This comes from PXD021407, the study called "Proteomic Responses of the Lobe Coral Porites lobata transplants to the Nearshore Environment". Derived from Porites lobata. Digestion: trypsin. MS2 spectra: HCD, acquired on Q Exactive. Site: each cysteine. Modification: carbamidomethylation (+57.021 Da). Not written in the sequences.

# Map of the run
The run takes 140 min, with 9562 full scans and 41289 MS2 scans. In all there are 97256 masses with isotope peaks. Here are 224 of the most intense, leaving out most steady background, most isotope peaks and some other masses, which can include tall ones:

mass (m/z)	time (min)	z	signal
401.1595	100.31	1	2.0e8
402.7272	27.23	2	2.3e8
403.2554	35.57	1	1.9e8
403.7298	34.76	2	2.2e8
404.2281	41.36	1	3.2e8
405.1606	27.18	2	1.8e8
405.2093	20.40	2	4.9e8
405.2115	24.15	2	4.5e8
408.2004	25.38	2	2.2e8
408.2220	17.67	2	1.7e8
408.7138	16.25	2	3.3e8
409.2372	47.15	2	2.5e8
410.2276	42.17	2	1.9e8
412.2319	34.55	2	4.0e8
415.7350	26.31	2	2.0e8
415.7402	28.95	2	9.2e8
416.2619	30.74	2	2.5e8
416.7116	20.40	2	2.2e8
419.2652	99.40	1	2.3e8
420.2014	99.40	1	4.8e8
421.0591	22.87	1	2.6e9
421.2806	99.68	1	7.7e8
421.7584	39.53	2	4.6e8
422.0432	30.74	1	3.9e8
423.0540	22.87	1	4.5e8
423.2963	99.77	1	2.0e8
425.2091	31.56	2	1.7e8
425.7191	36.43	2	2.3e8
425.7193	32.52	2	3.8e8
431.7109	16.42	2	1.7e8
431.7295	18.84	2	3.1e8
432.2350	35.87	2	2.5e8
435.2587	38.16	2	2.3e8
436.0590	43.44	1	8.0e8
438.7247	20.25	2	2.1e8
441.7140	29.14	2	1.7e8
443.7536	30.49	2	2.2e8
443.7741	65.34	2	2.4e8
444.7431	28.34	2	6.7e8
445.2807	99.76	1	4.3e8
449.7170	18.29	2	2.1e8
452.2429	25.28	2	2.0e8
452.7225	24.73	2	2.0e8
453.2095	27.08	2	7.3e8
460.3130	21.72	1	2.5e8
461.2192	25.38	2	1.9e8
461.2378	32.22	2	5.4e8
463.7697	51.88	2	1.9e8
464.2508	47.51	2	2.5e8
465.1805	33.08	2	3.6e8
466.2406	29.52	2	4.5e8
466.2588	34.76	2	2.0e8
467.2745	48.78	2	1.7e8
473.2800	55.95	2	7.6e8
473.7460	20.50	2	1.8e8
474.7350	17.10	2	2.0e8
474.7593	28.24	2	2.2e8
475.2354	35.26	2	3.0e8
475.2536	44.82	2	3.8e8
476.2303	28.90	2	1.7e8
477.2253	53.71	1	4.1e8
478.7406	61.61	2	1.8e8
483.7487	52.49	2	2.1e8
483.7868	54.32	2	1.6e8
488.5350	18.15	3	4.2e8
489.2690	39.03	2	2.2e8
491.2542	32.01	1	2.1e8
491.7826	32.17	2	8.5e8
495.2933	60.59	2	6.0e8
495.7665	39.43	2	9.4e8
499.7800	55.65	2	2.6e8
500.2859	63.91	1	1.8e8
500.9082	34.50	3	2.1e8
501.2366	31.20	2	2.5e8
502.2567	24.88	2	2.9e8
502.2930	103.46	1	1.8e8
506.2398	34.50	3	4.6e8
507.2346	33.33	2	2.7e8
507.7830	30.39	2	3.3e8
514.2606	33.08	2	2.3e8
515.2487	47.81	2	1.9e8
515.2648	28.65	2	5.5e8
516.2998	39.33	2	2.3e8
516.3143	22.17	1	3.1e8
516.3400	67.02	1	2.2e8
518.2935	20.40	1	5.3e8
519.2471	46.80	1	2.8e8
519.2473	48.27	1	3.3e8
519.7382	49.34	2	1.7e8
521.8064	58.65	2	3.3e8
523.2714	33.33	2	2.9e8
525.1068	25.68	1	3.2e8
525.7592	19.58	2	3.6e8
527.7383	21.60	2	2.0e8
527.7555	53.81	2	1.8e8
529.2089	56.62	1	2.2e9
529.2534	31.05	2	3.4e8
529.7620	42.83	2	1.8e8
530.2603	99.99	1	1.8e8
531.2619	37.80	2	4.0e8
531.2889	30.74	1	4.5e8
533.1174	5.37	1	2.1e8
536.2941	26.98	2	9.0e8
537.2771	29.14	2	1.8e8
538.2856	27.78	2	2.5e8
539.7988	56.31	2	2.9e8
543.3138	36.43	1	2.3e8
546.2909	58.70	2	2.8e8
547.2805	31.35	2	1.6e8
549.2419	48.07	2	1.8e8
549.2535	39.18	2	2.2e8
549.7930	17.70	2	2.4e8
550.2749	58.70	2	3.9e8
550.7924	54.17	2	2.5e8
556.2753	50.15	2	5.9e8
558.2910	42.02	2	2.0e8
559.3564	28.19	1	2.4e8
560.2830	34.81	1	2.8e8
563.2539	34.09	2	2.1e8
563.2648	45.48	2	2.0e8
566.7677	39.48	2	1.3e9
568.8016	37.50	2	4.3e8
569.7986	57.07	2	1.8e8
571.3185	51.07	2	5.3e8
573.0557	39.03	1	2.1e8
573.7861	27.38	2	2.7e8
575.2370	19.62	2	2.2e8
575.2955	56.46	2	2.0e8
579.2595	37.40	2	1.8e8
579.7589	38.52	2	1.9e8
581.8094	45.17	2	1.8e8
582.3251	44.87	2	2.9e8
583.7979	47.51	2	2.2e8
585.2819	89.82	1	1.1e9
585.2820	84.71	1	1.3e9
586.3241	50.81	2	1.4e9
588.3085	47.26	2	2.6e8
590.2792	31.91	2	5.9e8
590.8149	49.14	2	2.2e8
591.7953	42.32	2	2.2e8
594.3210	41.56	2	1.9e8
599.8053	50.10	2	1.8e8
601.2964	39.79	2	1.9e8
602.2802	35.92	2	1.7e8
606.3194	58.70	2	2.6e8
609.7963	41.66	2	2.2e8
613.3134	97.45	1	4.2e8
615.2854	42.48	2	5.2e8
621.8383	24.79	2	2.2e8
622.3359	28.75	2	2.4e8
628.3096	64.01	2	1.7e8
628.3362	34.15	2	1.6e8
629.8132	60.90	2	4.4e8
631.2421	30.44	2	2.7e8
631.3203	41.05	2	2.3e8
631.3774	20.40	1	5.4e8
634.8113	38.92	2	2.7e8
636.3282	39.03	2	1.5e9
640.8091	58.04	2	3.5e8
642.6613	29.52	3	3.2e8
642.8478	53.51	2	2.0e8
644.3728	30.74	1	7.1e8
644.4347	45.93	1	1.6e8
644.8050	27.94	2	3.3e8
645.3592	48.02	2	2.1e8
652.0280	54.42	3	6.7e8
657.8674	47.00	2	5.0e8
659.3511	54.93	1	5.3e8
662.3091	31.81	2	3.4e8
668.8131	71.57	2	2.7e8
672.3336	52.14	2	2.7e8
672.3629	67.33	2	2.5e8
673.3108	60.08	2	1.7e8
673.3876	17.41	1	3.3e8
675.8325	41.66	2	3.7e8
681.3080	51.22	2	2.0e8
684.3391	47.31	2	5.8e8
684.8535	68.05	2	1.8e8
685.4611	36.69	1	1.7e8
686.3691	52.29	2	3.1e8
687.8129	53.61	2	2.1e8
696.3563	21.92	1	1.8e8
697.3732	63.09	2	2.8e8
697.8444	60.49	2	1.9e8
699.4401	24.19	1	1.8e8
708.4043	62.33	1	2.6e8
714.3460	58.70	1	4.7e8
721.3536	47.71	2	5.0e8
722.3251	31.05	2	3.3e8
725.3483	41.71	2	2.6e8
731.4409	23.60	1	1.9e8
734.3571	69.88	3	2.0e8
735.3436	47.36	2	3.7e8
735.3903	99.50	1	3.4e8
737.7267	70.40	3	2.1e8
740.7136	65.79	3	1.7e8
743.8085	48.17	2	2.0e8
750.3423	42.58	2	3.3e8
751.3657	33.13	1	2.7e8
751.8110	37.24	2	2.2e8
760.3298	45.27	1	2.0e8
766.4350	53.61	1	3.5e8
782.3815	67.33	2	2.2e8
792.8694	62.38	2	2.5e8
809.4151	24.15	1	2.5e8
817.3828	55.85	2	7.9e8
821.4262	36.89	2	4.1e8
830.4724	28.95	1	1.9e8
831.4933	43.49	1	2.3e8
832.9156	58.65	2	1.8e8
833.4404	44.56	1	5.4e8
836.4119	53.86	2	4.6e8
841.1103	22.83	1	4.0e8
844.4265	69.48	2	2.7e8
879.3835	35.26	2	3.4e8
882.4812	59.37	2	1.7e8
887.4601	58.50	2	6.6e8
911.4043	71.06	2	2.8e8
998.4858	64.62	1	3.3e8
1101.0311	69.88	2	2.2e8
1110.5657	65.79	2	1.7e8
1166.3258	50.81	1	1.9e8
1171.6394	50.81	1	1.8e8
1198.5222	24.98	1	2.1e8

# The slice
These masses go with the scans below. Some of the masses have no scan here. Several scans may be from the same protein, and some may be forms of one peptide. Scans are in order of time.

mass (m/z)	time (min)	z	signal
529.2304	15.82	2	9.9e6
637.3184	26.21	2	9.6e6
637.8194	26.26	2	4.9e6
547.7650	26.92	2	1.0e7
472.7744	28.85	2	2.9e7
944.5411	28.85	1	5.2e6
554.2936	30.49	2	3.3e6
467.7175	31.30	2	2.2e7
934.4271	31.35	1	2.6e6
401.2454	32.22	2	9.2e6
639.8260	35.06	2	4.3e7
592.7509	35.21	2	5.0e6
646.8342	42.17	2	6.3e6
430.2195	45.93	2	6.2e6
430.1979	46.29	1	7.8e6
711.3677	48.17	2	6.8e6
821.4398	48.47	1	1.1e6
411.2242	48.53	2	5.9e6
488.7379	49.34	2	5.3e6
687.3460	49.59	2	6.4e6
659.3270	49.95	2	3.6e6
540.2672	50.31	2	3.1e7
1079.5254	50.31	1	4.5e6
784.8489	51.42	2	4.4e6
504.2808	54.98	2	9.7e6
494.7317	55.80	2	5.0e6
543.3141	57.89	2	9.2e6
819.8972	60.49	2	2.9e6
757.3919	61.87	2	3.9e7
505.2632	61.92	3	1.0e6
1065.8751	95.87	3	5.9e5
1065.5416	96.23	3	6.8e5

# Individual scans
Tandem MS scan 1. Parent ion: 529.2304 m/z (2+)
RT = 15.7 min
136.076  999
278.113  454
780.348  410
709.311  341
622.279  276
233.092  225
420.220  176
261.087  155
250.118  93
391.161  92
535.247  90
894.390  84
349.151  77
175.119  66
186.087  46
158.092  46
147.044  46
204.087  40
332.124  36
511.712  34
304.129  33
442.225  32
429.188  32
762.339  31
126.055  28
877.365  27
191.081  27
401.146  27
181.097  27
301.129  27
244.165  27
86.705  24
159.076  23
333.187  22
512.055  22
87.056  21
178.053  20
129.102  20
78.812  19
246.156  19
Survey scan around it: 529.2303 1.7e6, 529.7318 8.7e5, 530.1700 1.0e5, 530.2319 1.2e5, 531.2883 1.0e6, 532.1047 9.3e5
Proposed peptide: YNASSDSSAR 99%
Peaks accounted for:
immonium Y	136.076
b(2)	278.113
y(8)	780.348
y(7)	709.311
y(6)	622.279
y(4)	420.220
b(2)-NH3	261.087
a(2)	250.118
y(5)	535.247
y(9)	894.390
b(3)	349.151
y(1)	175.119
internal NA	186.087
y(1)-NH3	158.092
b(3)-NH3	332.124
y(8)-H2O	762.339
y(9)-NH3	877.365
internal AS	159.076
y(3)	333.187
immonium N	87.056
y(2)	246.156

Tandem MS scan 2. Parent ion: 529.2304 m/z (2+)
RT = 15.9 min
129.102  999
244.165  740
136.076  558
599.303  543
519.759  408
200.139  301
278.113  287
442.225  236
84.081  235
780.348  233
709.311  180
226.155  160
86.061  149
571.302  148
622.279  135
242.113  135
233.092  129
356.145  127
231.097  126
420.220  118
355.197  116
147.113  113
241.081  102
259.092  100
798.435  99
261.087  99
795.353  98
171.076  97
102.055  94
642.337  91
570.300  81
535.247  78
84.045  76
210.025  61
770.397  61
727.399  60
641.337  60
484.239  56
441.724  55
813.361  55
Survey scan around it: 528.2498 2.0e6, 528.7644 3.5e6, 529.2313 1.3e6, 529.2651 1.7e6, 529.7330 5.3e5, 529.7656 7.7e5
The same precursor as scan 1 and at about the same time. Recurring here: that scan's b(2), y(4), y(5), y(6), y(7) and y(8).
Proposed peptide: YNASSDSSAR 99%
Peaks accounted for:
immonium Y	136.076
b(2)	278.113
y(8)	780.348
y(7)	709.311
y(6)	622.279
y(4)	420.220
b(2)-NH3	261.087
y(5)	535.247

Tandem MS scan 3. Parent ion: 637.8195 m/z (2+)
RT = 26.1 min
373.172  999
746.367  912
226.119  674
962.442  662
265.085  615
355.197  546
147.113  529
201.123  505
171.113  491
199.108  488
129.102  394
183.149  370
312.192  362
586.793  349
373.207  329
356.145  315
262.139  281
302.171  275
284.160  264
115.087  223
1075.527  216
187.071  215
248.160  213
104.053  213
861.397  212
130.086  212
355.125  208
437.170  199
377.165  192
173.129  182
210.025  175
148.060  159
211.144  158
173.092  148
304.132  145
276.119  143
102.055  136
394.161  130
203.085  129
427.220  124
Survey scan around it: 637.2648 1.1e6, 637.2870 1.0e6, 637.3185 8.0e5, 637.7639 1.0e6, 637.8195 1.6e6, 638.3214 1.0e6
Proposed peptide: TPITDPNTGETK isolated at M+1 99%
Peaks accounted for:
y(7)	746.367
y(9)	962.442
y(1)	147.113
a(2)	171.113
b(2)	199.108
y(1)-H2O	129.102
b(3)	312.192
y(11)^2	586.793
y(10)	1075.527
y(2)	248.160
y(8)	861.397
y(1)-NH3	130.086
immonium E	102.055
internal PITD	427.220

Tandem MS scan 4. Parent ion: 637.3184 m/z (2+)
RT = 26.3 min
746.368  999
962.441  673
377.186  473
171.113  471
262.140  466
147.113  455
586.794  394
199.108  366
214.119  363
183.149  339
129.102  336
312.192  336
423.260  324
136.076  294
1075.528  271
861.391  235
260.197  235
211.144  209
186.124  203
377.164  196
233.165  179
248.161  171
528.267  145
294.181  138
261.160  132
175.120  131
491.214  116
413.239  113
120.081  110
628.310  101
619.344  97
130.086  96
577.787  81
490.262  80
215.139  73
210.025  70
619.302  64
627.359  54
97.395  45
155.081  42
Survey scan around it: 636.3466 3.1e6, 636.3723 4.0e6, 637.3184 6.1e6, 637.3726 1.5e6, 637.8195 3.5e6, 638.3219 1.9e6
Proposed peptide: TPITDPNTGETK 99%
Peaks accounted for:
y(7)	746.368
y(9)	962.441
a(2)	171.113
y(1)	147.113
y(11)^2	586.794
b(2)	199.108
internal PI-CO	183.149
y(1)-H2O	129.102
b(3)	312.192
y(10)	1075.528
y(8)	861.391
internal PI	211.144
y(2)	248.161
b(5)	528.267
b(3)-H2O	294.181
b(4)	413.239
parent-H2O^2	628.310
y(1)-NH3	130.086
y(11)-H2O^2	577.787
internal IT	215.139

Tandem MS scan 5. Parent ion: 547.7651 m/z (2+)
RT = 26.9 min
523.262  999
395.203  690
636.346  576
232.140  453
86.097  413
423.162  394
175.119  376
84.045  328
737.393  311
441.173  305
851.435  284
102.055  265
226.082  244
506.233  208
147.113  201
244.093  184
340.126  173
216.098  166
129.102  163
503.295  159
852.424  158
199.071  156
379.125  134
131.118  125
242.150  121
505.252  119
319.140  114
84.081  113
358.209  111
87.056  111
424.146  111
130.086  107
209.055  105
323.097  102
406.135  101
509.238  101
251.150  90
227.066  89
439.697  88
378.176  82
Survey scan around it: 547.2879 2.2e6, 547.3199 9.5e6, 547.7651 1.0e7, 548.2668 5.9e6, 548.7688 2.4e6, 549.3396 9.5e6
Proposed peptide: ENNTIQYGR 99%
Peaks accounted for:
y(4)	523.262
y(3)	395.203
y(5)	636.346
y(2)	232.140
immonium L/I	86.097
y(1)	175.119
immonium E-H2O	84.045
y(6)	737.393
b(4)-H2O	441.173
y(7)	851.435
a(1)	102.055
b(2)-H2O	226.082
y(4)-NH3	506.233
b(2)	244.093
b(3)-H2O	340.126
a(2)	216.098
internal IQ	242.150
y(4)-H2O	505.252
immonium N	87.056
b(2)-NH3	227.066
y(3)-NH3	378.176

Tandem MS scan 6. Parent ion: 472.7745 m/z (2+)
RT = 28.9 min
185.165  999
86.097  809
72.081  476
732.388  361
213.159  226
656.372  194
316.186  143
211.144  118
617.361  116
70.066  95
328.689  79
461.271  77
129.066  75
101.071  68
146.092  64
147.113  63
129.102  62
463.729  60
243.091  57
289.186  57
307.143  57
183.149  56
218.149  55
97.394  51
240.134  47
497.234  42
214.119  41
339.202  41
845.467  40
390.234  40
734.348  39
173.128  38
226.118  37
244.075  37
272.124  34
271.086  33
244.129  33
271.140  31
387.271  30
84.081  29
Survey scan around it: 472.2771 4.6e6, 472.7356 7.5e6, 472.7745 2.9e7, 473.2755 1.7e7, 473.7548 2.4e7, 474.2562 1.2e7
Proposed peptide: VIDGVATAAK 99%
Peaks accounted for:
a(2)	185.165
immonium L/I	86.097
immonium V	72.081
y(8)	732.388
b(2)	213.159
y(7)	617.361
y(5)	461.271
y(1)	147.113
y(1)-H2O	129.102
y(3)	289.186
y(2)	218.149
y(9)	845.467
y(4)	390.234
internal ATA-H2O	226.118
internal DGV	272.124
internal ATA	244.129
immonium K-NH3	84.081

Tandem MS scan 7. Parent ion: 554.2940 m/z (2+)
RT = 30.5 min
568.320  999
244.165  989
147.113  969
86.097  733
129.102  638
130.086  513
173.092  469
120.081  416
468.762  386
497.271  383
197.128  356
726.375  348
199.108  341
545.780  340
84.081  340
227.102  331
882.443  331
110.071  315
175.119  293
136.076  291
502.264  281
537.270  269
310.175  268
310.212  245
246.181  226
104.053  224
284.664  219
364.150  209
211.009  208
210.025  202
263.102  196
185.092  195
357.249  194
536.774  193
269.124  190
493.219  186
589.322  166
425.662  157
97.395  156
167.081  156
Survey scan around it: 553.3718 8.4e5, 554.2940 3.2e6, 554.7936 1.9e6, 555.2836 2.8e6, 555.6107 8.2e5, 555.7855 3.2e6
Proposed peptide: NGPLHEDVVK 99%
Peaks accounted for:
y(1)	147.113
immonium L/I	86.097
y(1)-H2O	129.102
y(1)-NH3	130.086
y(8)^2	468.762
y(9)^2	497.271
y(6)	726.375
parent-NH3^2	545.780
immonium K-NH3	84.081
immonium H	110.071
y(2)	246.181
b(3)	269.124
y(5)	589.322

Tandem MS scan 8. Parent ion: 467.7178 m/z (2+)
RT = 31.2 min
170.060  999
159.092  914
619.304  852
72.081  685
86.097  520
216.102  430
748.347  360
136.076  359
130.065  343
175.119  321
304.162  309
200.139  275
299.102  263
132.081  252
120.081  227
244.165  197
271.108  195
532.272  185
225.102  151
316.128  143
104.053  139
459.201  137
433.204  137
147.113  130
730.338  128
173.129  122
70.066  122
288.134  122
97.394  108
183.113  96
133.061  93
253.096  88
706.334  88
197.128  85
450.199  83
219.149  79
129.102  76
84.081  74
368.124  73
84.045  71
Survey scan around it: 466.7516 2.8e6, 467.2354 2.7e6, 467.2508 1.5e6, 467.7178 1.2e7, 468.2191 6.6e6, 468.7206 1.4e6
Proposed peptide: WESVEER 99%
Peaks accounted for:
immonium W	159.092
y(5)	619.304
immonium V	72.081
y(6)	748.347
y(1)	175.119
y(2)	304.162
y(4)	532.272
b(2)	316.128
parent-NH3^2	459.201
y(3)	433.204
y(6)-H2O	730.338
a(2)	288.134
immonium E-H2O	84.045

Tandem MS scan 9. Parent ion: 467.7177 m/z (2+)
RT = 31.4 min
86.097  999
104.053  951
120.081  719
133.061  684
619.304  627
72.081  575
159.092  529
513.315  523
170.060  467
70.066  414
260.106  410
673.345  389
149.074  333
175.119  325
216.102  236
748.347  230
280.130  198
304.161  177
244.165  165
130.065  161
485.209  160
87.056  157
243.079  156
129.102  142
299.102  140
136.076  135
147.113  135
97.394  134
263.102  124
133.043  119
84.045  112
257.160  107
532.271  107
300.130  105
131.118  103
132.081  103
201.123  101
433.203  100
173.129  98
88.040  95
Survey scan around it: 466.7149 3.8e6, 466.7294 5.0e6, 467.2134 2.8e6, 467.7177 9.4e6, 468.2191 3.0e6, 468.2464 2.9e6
Same precursor as scan 8 and at about the same time. The peaks in common include scan 8's y(1), y(2), y(3), y(4), y(5) and y(6).
Proposed peptide: WESVEER 99%
Peaks accounted for:
y(5)	619.304
immonium V	72.081
immonium W	159.092
y(1)	175.119
y(6)	748.347
y(2)	304.161
immonium E-H2O	84.045
y(4)	532.271
y(3)	433.203

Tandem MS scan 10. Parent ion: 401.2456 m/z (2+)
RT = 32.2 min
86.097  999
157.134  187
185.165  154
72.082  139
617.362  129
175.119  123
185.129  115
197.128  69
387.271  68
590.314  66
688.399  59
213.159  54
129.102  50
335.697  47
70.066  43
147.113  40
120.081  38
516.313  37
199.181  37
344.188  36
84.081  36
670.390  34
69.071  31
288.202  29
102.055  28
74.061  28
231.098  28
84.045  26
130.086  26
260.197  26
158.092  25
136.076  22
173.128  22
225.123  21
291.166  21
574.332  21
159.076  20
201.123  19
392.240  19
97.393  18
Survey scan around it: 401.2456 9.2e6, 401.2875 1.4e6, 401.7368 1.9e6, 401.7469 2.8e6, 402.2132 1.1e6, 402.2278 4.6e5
Proposed peptide: IATEVIR 98%
Peaks accounted for:
immonium L/I	86.097
a(2)	157.134
internal VI-CO	185.165
immonium V	72.082
y(5)	617.362
y(1)	175.119
b(2)	185.129
y(3)	387.271
y(6)	688.399
internal VI	213.159
y(6)-H2O^2	335.697
y(4)	516.313
y(6)-H2O	670.390
y(2)	288.202
immonium E	102.055
immonium T	74.061
internal TE	231.098
immonium E-H2O	84.045
y(1)-NH3	158.092
parent-H2O^2	392.240

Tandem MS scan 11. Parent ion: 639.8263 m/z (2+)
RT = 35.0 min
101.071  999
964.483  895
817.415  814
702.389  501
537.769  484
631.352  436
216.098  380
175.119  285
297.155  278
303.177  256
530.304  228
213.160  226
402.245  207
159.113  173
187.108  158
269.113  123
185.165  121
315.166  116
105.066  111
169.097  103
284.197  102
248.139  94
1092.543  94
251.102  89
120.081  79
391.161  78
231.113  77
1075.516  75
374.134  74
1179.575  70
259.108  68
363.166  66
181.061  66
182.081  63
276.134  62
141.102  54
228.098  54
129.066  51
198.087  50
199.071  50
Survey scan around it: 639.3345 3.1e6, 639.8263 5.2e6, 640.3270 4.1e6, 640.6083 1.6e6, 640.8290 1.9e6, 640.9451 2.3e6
Proposed peptide: VSQFDATQVQR 99%
Peaks accounted for:
immonium Q	101.071
y(8)	964.483
y(7)	817.415
y(6)	702.389
y(9)-H2O^2	537.769
y(5)	631.352
internal SQ	216.098
y(1)	175.119
b(3)-H2O	297.155
y(2)	303.177
y(4)	530.304
y(3)	402.245
a(2)	159.113
b(2)	187.108
b(3)	315.166
b(2)-H2O	169.097
internal QF-CO	248.139
y(9)	1092.543
immonium F	120.081
internal QFD	391.161
y(9)-NH3	1075.516
y(10)	1179.575
internal SQF	363.166
internal QF	276.134
internal SQ-H2O	198.087

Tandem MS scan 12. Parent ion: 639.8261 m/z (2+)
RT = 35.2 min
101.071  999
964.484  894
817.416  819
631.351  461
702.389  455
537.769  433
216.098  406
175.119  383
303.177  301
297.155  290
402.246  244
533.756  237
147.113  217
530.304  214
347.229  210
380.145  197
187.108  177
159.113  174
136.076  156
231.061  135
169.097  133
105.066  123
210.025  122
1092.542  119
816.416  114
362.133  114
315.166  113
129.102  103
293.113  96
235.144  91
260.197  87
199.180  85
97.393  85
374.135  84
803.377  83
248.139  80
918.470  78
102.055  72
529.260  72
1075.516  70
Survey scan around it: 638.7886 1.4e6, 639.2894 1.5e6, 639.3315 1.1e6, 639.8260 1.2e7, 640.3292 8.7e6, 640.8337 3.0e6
Same precursor as scan 11 and at about the same time. Shared peaks include that scan's y(2), y(3), y(4), y(5), y(6), y(7), y(8) and y(9).
Proposed peptide: VSQFDATQVQR 99%
Peaks accounted for:
immonium Q	101.071
y(8)	964.484
y(7)	817.416
y(5)	631.351
y(6)	702.389
y(9)-H2O^2	537.769
internal SQ	216.098
y(1)	175.119
y(2)	303.177
b(3)-H2O	297.155
y(3)	402.246
y(4)	530.304
b(2)	187.108
a(2)	159.113
b(2)-H2O	169.097
y(9)	1092.542
b(3)	315.166
y(9)-NH3	1075.516

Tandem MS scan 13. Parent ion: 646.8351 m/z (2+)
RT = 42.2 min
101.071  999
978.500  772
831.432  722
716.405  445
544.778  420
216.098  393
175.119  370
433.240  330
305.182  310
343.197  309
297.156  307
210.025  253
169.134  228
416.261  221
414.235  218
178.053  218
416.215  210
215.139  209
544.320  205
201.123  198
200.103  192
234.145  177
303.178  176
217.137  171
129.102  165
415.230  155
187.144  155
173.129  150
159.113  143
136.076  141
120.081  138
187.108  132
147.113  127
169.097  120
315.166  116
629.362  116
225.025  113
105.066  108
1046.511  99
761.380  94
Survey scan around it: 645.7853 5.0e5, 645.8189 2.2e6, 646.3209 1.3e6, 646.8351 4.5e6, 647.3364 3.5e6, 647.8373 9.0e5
Proposed peptide: VSQFDATQLQR 99%
Peaks accounted for:
immonium Q	101.071
y(8)	978.500
y(7)	831.432
y(6)	716.405
y(9)-H2O^2	544.778
internal SQ	216.098
y(1)	175.119
internal TQL	343.197
b(3)-H2O	297.156
y(3)	416.261
internal ATQL	414.235
y(4)	544.320
y(2)	303.178
a(2)	159.113
immonium F	120.081
b(2)	187.108
b(2)-H2O	169.097
b(3)	315.166

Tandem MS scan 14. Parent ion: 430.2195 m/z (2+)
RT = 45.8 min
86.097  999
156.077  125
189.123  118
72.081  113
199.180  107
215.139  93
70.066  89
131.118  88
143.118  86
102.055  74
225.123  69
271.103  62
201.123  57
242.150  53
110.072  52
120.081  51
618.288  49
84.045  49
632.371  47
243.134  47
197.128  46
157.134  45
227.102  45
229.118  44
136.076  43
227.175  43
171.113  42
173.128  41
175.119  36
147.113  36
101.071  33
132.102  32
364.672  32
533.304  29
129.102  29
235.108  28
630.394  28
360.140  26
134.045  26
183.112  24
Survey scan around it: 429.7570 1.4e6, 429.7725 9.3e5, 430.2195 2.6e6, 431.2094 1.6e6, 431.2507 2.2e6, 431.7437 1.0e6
Proposed peptide: IQSFLDH 75%
Peaks accounted for:
immonium L/I	86.097
y(1)	156.077
b(2)-NH3	225.123
y(2)	271.103
internal LD-CO	201.123
b(2)	242.150
immonium H	110.072
immonium F	120.081
y(5)	618.288
immonium Q-NH3	84.045
internal LD	229.118
immonium Q	101.071
y(6)-H2O^2	364.672
internal SF	235.108

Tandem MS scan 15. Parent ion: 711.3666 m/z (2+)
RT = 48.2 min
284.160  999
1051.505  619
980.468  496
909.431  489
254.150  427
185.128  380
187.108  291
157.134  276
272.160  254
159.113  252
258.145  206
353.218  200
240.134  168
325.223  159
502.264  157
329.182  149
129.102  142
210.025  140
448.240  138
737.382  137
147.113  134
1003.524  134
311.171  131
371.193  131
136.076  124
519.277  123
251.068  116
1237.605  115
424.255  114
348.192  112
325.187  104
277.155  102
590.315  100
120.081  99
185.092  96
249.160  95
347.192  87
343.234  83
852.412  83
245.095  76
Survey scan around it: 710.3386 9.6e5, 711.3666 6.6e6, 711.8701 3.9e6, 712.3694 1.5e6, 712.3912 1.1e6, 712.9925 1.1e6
Proposed peptide: LASVAAGDFAATAEK 99%
Peaks accounted for:
y(11)	1051.505
y(10)	980.468
y(9)	909.431
b(3)-H2O	254.150
b(2)	185.128
internal SV	187.108
a(2)	157.134
b(3)	272.160
internal SV-CO	159.113
y(2)-H2O	258.145
b(4)-H2O	353.218
y(3)-H2O	329.182
y(1)-H2O	129.102
y(4)	448.240
y(7)	737.382
y(1)	147.113
y(5)	519.277
y(13)	1237.605
b(5)-H2O	424.255
y(6)	590.315
immonium F	120.081
y(3)	347.192
y(8)	852.412

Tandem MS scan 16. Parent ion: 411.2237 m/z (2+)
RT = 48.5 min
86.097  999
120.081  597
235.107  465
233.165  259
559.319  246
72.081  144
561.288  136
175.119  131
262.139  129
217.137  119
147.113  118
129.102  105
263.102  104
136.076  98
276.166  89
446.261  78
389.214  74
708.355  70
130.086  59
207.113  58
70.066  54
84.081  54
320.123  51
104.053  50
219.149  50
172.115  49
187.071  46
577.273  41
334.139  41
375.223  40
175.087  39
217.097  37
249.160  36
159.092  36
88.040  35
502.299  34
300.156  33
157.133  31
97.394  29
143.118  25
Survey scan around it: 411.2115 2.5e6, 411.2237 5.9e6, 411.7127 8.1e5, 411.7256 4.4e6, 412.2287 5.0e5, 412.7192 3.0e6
Proposed peptide: LFDALDK 99%
Peaks accounted for:
immonium L/I	86.097
immonium F	120.081
internal FD-CO	235.107
a(2)	233.165
y(5)	561.288
y(2)	262.139
y(1)	147.113
y(1)-H2O	129.102
internal FD	263.102
y(4)	446.261
y(6)	708.355
y(1)-NH3	130.086
immonium K-NH3	84.081
internal DA	187.071
internal FDA	334.139
y(3)	375.223
immonium D	88.040
internal DAL	300.156

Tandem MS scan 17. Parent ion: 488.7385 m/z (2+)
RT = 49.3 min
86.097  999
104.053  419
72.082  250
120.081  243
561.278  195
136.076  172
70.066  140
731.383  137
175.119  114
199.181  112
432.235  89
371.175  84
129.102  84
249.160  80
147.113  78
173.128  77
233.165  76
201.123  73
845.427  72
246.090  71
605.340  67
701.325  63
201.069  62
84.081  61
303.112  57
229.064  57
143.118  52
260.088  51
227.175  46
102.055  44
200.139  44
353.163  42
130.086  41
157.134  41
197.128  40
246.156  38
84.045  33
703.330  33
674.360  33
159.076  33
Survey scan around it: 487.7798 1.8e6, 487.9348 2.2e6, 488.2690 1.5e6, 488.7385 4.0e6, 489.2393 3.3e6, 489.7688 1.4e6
Proposed peptide: MNGIEWAR 99%
Peaks accounted for:
immonium L/I	86.097
immonium M	104.053
y(4)	561.278
y(6)	731.383
y(1)	175.119
y(3)	432.235
y(7)	845.427
b(2)	246.090
b(3)	303.112
b(2)-NH3	229.064
immonium E	102.055
y(2)	246.156
immonium E-H2O	84.045
y(5)	674.360

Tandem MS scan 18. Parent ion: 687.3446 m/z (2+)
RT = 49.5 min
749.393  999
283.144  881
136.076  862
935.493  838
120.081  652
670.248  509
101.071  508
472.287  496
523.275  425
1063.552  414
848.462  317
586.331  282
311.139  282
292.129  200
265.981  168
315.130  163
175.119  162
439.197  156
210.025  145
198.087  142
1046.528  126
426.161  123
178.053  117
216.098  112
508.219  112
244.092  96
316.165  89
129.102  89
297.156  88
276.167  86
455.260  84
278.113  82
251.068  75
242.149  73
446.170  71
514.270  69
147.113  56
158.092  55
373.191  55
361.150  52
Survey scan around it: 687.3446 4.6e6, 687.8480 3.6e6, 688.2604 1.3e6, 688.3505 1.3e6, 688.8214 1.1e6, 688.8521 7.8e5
Proposed peptide: FYQSVYNPVTR 99%
Peaks accounted for:
y(6)	749.393
a(2)	283.144
immonium Y	136.076
y(8)	935.493
immonium F	120.081
immonium Q	101.071
y(4)	472.287
y(9)-H2O^2	523.275
y(9)	1063.552
y(7)	848.462
y(5)	586.331
b(2)	311.139
internal YQ	292.129
y(1)	175.119
b(3)	439.197
internal QS-H2O	198.087
y(9)-NH3	1046.528
internal QS	216.098
b(4)-H2O	508.219
y(2)	276.167
y(4)-NH3	455.260
internal YN	278.113
y(1)-NH3	158.092

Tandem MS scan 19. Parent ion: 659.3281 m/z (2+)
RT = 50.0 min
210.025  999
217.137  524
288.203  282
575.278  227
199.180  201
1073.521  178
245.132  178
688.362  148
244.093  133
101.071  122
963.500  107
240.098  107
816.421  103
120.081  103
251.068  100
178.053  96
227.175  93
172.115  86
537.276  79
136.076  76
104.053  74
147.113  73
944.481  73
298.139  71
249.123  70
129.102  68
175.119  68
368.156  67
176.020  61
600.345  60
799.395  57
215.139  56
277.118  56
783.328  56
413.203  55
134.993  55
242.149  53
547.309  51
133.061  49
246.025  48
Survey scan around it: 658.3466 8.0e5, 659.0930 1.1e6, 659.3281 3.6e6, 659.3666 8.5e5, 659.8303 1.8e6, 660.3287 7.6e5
Proposed peptide: MIEQQLGDDLR 99%
Peaks accounted for:
a(2)	217.137
y(2)	288.203
y(5)	575.278
y(9)	1073.521
b(2)	245.132
y(6)	688.362
immonium Q	101.071
y(7)	816.421
immonium M	104.053
y(8)	944.481
y(1)	175.119
y(7)-NH3	799.395

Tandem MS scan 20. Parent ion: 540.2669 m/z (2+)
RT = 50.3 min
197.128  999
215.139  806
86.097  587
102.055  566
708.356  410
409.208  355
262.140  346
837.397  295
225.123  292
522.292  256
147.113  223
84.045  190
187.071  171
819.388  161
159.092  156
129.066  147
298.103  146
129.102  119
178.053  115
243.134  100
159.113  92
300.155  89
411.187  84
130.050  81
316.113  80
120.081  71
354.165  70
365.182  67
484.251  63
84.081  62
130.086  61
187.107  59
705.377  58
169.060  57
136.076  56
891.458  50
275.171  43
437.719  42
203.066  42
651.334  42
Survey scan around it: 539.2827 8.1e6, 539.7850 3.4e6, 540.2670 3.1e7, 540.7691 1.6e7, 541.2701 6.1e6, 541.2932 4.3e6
Proposed peptide: EIEGELFDK 99%
Peaks accounted for:
a(2)	215.139
immonium L/I	86.097
a(1)	102.055
y(6)	708.356
y(3)	409.208
y(2)	262.140
y(7)	837.397
b(2)-H2O	225.123
y(4)	522.292
y(1)	147.113
immonium E-H2O	84.045
internal EG	187.071
y(7)-H2O	819.388
internal EGE-H2O	298.103
y(1)-H2O	129.102
b(2)	243.134
internal IEG	300.155
b(4)-H2O	411.187
internal EGE	316.113
immonium F	120.081
b(3)-H2O	354.165
immonium K-NH3	84.081
y(1)-NH3	130.086
internal EG-H2O	169.060
y(5)	651.334

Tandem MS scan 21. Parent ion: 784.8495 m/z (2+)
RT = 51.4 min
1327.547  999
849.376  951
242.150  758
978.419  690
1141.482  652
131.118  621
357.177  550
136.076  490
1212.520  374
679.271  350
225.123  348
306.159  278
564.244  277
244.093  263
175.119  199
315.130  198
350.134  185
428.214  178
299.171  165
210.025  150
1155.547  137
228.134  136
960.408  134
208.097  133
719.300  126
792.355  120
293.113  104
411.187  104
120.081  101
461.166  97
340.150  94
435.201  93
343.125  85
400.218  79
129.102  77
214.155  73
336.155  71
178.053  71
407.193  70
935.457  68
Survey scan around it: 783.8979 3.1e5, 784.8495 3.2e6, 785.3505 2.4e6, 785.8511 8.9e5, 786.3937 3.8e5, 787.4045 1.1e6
Proposed peptide: LQDAYEGIDEEMR 99%
Peaks accounted for:
y(11)	1327.547
y(7)	849.376
b(2)	242.150
y(8)	978.419
y(9)	1141.482
b(3)	357.177
immonium Y	136.076
y(10)	1212.520
y(5)	679.271
b(2)-NH3	225.123
y(2)	306.159
y(4)	564.244
internal QD	244.093
y(1)	175.119
internal QDA	315.130
internal DAY	350.134
b(4)	428.214
y(8)-H2O	960.408
y(12)-H2O^2	719.300
y(6)	792.355
internal YE	293.113
b(4)-NH3	411.187
b(3)-NH3	340.150
y(3)	435.201
a(4)	400.218
a(2)	214.155

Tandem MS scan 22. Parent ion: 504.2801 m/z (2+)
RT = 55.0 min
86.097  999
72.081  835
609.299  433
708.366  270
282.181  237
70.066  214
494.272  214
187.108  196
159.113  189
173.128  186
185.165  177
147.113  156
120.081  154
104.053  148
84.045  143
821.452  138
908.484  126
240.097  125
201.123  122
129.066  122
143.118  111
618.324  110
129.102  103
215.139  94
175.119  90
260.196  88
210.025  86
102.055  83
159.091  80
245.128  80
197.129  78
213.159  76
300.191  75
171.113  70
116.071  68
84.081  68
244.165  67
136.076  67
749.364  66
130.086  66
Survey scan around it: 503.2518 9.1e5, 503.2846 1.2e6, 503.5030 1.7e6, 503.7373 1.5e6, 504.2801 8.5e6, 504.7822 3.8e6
Proposed peptide: VSLVDATFR 99%
Peaks accounted for:
immonium L/I	86.097
immonium V	72.081
y(5)	609.299
y(6)	708.366
b(3)-H2O	282.181
y(4)	494.272
b(2)	187.108
a(2)	159.113
internal SL-CO	173.128
internal LV-CO	185.165
immonium F	120.081
y(7)	821.452
y(8)	908.484
internal SL	201.123
y(1)	175.119
internal LV	213.159
b(3)	300.191

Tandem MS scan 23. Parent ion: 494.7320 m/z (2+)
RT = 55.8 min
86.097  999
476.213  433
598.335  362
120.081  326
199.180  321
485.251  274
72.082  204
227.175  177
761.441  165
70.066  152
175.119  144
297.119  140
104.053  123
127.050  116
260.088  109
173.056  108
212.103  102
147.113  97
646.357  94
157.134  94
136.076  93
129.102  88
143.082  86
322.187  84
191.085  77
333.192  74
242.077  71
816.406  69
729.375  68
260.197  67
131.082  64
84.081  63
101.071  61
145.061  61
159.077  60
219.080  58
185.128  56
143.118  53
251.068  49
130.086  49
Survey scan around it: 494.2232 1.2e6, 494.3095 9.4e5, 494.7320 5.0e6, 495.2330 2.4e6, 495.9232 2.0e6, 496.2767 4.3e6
Proposed peptide: GDSMLYFR 99%
Peaks accounted for:
immonium L/I	86.097
y(4)	598.335
immonium F	120.081
y(3)	485.251
y(1)	175.119
immonium M	104.053
b(3)	260.088
b(2)	173.056
immonium Y	136.076
y(2)	322.187
internal SM-CO	191.085
b(3)-H2O	242.077
y(6)	816.406
y(5)	729.375
a(2)	145.061
internal SM	219.080

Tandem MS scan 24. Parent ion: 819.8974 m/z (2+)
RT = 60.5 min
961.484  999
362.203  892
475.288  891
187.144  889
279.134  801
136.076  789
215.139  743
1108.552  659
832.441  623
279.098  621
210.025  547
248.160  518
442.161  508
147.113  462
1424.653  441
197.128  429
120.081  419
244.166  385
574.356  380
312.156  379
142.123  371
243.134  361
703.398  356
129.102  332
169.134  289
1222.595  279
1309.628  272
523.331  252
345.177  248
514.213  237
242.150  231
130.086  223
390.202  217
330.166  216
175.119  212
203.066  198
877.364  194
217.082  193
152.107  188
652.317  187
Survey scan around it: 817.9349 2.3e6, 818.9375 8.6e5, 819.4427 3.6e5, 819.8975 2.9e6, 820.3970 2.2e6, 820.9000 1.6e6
Proposed peptide: not identified

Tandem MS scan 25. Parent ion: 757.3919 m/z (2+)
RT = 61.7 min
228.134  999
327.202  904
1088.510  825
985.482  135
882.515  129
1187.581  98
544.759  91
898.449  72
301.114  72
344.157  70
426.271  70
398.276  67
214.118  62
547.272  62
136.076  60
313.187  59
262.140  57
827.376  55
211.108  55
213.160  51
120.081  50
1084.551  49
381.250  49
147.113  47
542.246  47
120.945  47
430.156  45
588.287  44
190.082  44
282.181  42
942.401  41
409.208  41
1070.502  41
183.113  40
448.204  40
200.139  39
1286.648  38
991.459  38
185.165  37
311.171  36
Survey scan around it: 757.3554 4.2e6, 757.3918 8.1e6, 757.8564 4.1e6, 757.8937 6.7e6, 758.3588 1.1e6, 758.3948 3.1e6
Proposed peptide: INVVPSIEDVADDK 99%
Peaks accounted for:
b(2)	228.134
b(3)	327.202
y(10)	1088.510
y(11)	1187.581
y(10)^2	544.759
b(4)	426.271
a(4)	398.276
internal NV	214.118
y(5)	547.272
internal NVV	313.187
y(2)	262.140
b(2)-NH3	211.108
y(1)	147.113
internal PSIED	542.246
y(10)-H2O	1070.502
y(4)	448.204
a(2)	200.139
y(12)	1286.648
y(9)	991.459

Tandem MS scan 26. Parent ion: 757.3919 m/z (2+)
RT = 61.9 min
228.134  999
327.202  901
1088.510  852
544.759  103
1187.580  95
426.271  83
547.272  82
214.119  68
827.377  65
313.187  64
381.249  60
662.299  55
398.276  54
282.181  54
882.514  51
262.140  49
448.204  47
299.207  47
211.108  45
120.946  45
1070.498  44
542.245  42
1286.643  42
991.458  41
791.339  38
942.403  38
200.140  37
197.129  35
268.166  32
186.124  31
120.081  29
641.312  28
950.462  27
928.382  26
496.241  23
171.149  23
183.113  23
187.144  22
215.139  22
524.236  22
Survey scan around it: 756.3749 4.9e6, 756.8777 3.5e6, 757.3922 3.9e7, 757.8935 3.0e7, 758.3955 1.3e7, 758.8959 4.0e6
The same precursor as scan 25 and at about the same time. Recurring here: that scan's y(2), y(4), y(5), y(9), y(10), y(10)^2, y(11) and y(12).
Proposed peptide: INVVPSIEDVADDK 99%
Peaks accounted for:
b(2)	228.134
b(3)	327.202
y(10)	1088.510
y(10)^2	544.759
y(11)	1187.580
b(4)	426.271
y(5)	547.272
internal NV	214.119
internal NVV	313.187
y(6)	662.299
a(4)	398.276
y(2)	262.140
y(4)	448.204
a(3)	299.207
b(2)-NH3	211.108
y(10)-H2O	1070.498
internal PSIED	542.245
y(12)	1286.643
y(9)	991.458
y(7)	791.339
a(2)	200.140
internal VP	197.129
internal NV-CO	186.124
internal PSIEDV	641.312

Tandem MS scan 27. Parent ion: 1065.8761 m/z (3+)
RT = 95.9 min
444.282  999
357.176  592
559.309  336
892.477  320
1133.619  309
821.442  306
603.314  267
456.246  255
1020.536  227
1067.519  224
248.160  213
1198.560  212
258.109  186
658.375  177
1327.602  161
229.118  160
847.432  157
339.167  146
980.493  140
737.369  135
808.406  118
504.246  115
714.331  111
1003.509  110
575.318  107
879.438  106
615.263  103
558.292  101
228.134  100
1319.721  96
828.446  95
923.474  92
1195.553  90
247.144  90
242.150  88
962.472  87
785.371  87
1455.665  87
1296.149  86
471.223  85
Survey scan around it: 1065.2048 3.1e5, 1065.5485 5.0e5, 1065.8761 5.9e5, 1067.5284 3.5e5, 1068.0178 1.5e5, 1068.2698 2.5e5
Proposed peptide: VEQVFPFPEVLDSEQESVLQAYVDPVTK isolated at M+3 98%
Peaks accounted for:
y(4)	444.282
b(3)	357.176
y(5)	559.309
y(8)	892.477
y(10)	1133.619
y(7)	821.442
b(5)	603.314
b(4)	456.246
y(9)	1020.536
y(2)	248.160
internal EQ	258.109
y(6)	658.375
b(2)	229.118
b(7)	847.432
b(3)-H2O	339.167
internal EQVF	504.246
y(9)-NH3	1003.509
a(5)	575.318
internal QV	228.134
y(12)	1319.721
internal VF	247.144
internal LQ	242.150
internal PFPE	471.223

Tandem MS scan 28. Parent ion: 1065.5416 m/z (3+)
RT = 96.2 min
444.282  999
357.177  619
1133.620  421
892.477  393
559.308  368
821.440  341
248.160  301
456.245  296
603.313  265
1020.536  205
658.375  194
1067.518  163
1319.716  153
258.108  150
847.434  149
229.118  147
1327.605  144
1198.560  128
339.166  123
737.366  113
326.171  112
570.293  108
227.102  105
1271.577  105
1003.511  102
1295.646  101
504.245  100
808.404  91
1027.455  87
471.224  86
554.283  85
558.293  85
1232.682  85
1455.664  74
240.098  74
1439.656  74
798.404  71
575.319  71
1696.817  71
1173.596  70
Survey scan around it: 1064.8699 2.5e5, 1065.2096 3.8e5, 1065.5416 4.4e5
Proposed peptide: VEQVFPFPEVLDSEQESVLQAYVDPVTK isolated at M+2 99%
Peaks accounted for:
y(4)	444.282
b(3)	357.177
y(10)	1133.620
y(8)	892.477
y(5)	559.308
y(7)	821.440
y(2)	248.160
b(4)	456.245
b(5)	603.313
y(9)	1020.536
y(6)	658.375
y(12)	1319.716
internal EQ	258.108
b(7)	847.434
b(2)	229.118
b(3)-H2O	339.166
internal PEV	326.171
internal PFPEV	570.293
internal PE	227.102
y(9)-NH3	1003.511
y(23)^2	1295.646
internal EQVF	504.245
internal PFPE	471.224
internal PEVLD	554.283
y(11)	1232.682
internal EQ-H2O	240.098
a(5)	575.319
y(21)^2	1173.596

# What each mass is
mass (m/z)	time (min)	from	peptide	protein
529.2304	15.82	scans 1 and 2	YNASSDSSAR	Uncharacterized protein (A0ABN8REA8)
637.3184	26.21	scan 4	TPITDPNTGETK	Very long-chain specific acyl-CoA dehydrogenase, mitochondrial (A0ABN8NHW5)
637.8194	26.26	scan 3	TPITDPNTGETK isolated at M+1	Very long-chain specific acyl-CoA dehydrogenase, mitochondrial (A0ABN8NHW5)
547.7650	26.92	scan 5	ENNTIQYGR	NADP-dependent oxidoreductase domain-containing protein (A0ABN8NEC7)
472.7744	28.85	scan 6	VIDGVATAAK	Uncharacterized protein (A0ABN8REA8)
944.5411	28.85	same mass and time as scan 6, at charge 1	VIDGVATAAK	Uncharacterized protein (A0ABN8REA8)
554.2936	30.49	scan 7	NGPLHEDVVK	NADP-dependent oxidoreductase domain-containing protein (A0ABN8NEC7)
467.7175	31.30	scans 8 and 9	WESVEER	Uncharacterized protein (A0ABN8REA8)
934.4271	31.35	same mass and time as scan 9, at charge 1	WESVEER	Uncharacterized protein (A0ABN8REA8)
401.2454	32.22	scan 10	IATEVIR	Very long-chain specific acyl-CoA dehydrogenase, mitochondrial (A0ABN8NHW5)
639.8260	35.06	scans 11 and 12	VSQFDATQVQR	Uncharacterized protein (A0ABN8REA8)
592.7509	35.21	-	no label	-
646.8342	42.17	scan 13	VSQFDATQLQR	a variant or close relative of Uncharacterized protein (A0ABN8REA8)
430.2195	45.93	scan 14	IQSFLDH (uncertain)	Uncharacterized protein (A0ABN8REA8), if the peptide is right
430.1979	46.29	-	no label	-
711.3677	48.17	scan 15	LASVAAGDFAATAEK	Very long-chain specific acyl-CoA dehydrogenase, mitochondrial (A0ABN8NHW5)
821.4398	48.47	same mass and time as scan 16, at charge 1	LFDALDK	NADP-dependent oxidoreductase domain-containing protein (A0ABN8NEC7)
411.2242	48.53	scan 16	LFDALDK	NADP-dependent oxidoreductase domain-containing protein (A0ABN8NEC7)
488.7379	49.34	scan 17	MNGIEWAR	Uncharacterized protein (A0ABN8REA8)
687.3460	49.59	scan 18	FYQSVYNPVTR	NADP-dependent oxidoreductase domain-containing protein (A0ABN8NEC7)
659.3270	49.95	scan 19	MIEQQLGDDLR	Gamma-glutamyltranspeptidase 1 (A0ABN8PSW1)
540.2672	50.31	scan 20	EIEGELFDK	Uncharacterized protein (A0ABN8REA8)
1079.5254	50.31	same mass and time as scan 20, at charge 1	EIEGELFDK	Uncharacterized protein (A0ABN8REA8)
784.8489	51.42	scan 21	LQDAYEGIDEEMR	Uncharacterized protein (A0ABN8REA8)
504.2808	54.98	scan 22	VSLVDATFR	NADP-dependent oxidoreductase domain-containing protein (A0ABN8NEC7)
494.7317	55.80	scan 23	GDSMLYFR	NADP-dependent oxidoreductase domain-containing protein (A0ABN8NEC7)
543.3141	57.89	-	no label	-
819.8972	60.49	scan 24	no label	-
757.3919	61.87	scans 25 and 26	INVVPSIEDVADDK	Uncharacterized protein (A0ABN8REA8)
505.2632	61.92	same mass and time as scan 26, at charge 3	INVVPSIEDVADDK	Uncharacterized protein (A0ABN8REA8)
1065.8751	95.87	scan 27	VEQVFPFPEVLDSEQESVLQAYVDPVTK isolated at M+3	Very long-chain specific acyl-CoA dehydrogenase, mitochondrial (A0ABN8NHW5)
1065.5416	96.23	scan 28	VEQVFPFPEVLDSEQESVLQAYVDPVTK isolated at M+2	Very long-chain specific acyl-CoA dehydrogenase, mitochondrial (A0ABN8NHW5)

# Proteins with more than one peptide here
- Scans 1, 2, 6, 8, 9, 11, 12, 13, 17, 20, 21, 25 and 26: 9 peptides of Uncharacterized protein (PLOB_00019250, A0ABN8REA8) or of its close relatives. Scan 14 may belong here too.
- Scans 3, 4, 10, 15, 27 and 28: 4 peptides of Very long-chain specific acyl-CoA dehydrogenase, mitochondrial (PLOB_00013746, A0ABN8NHW5). These scans cover residues 69-96, 250-261, 520-534 and 621-627 of its 639 residues.
- Scans 5, 7, 16, 18, 22 and 23: 6 peptides of NADP-dependent oxidoreductase domain-containing protein (PLOB_00011338, A0ABN8NEC7). These scans cover residues 171-181, 223-231, 251-257, 271-279, 314-323 and 334-341 of its 341 residues.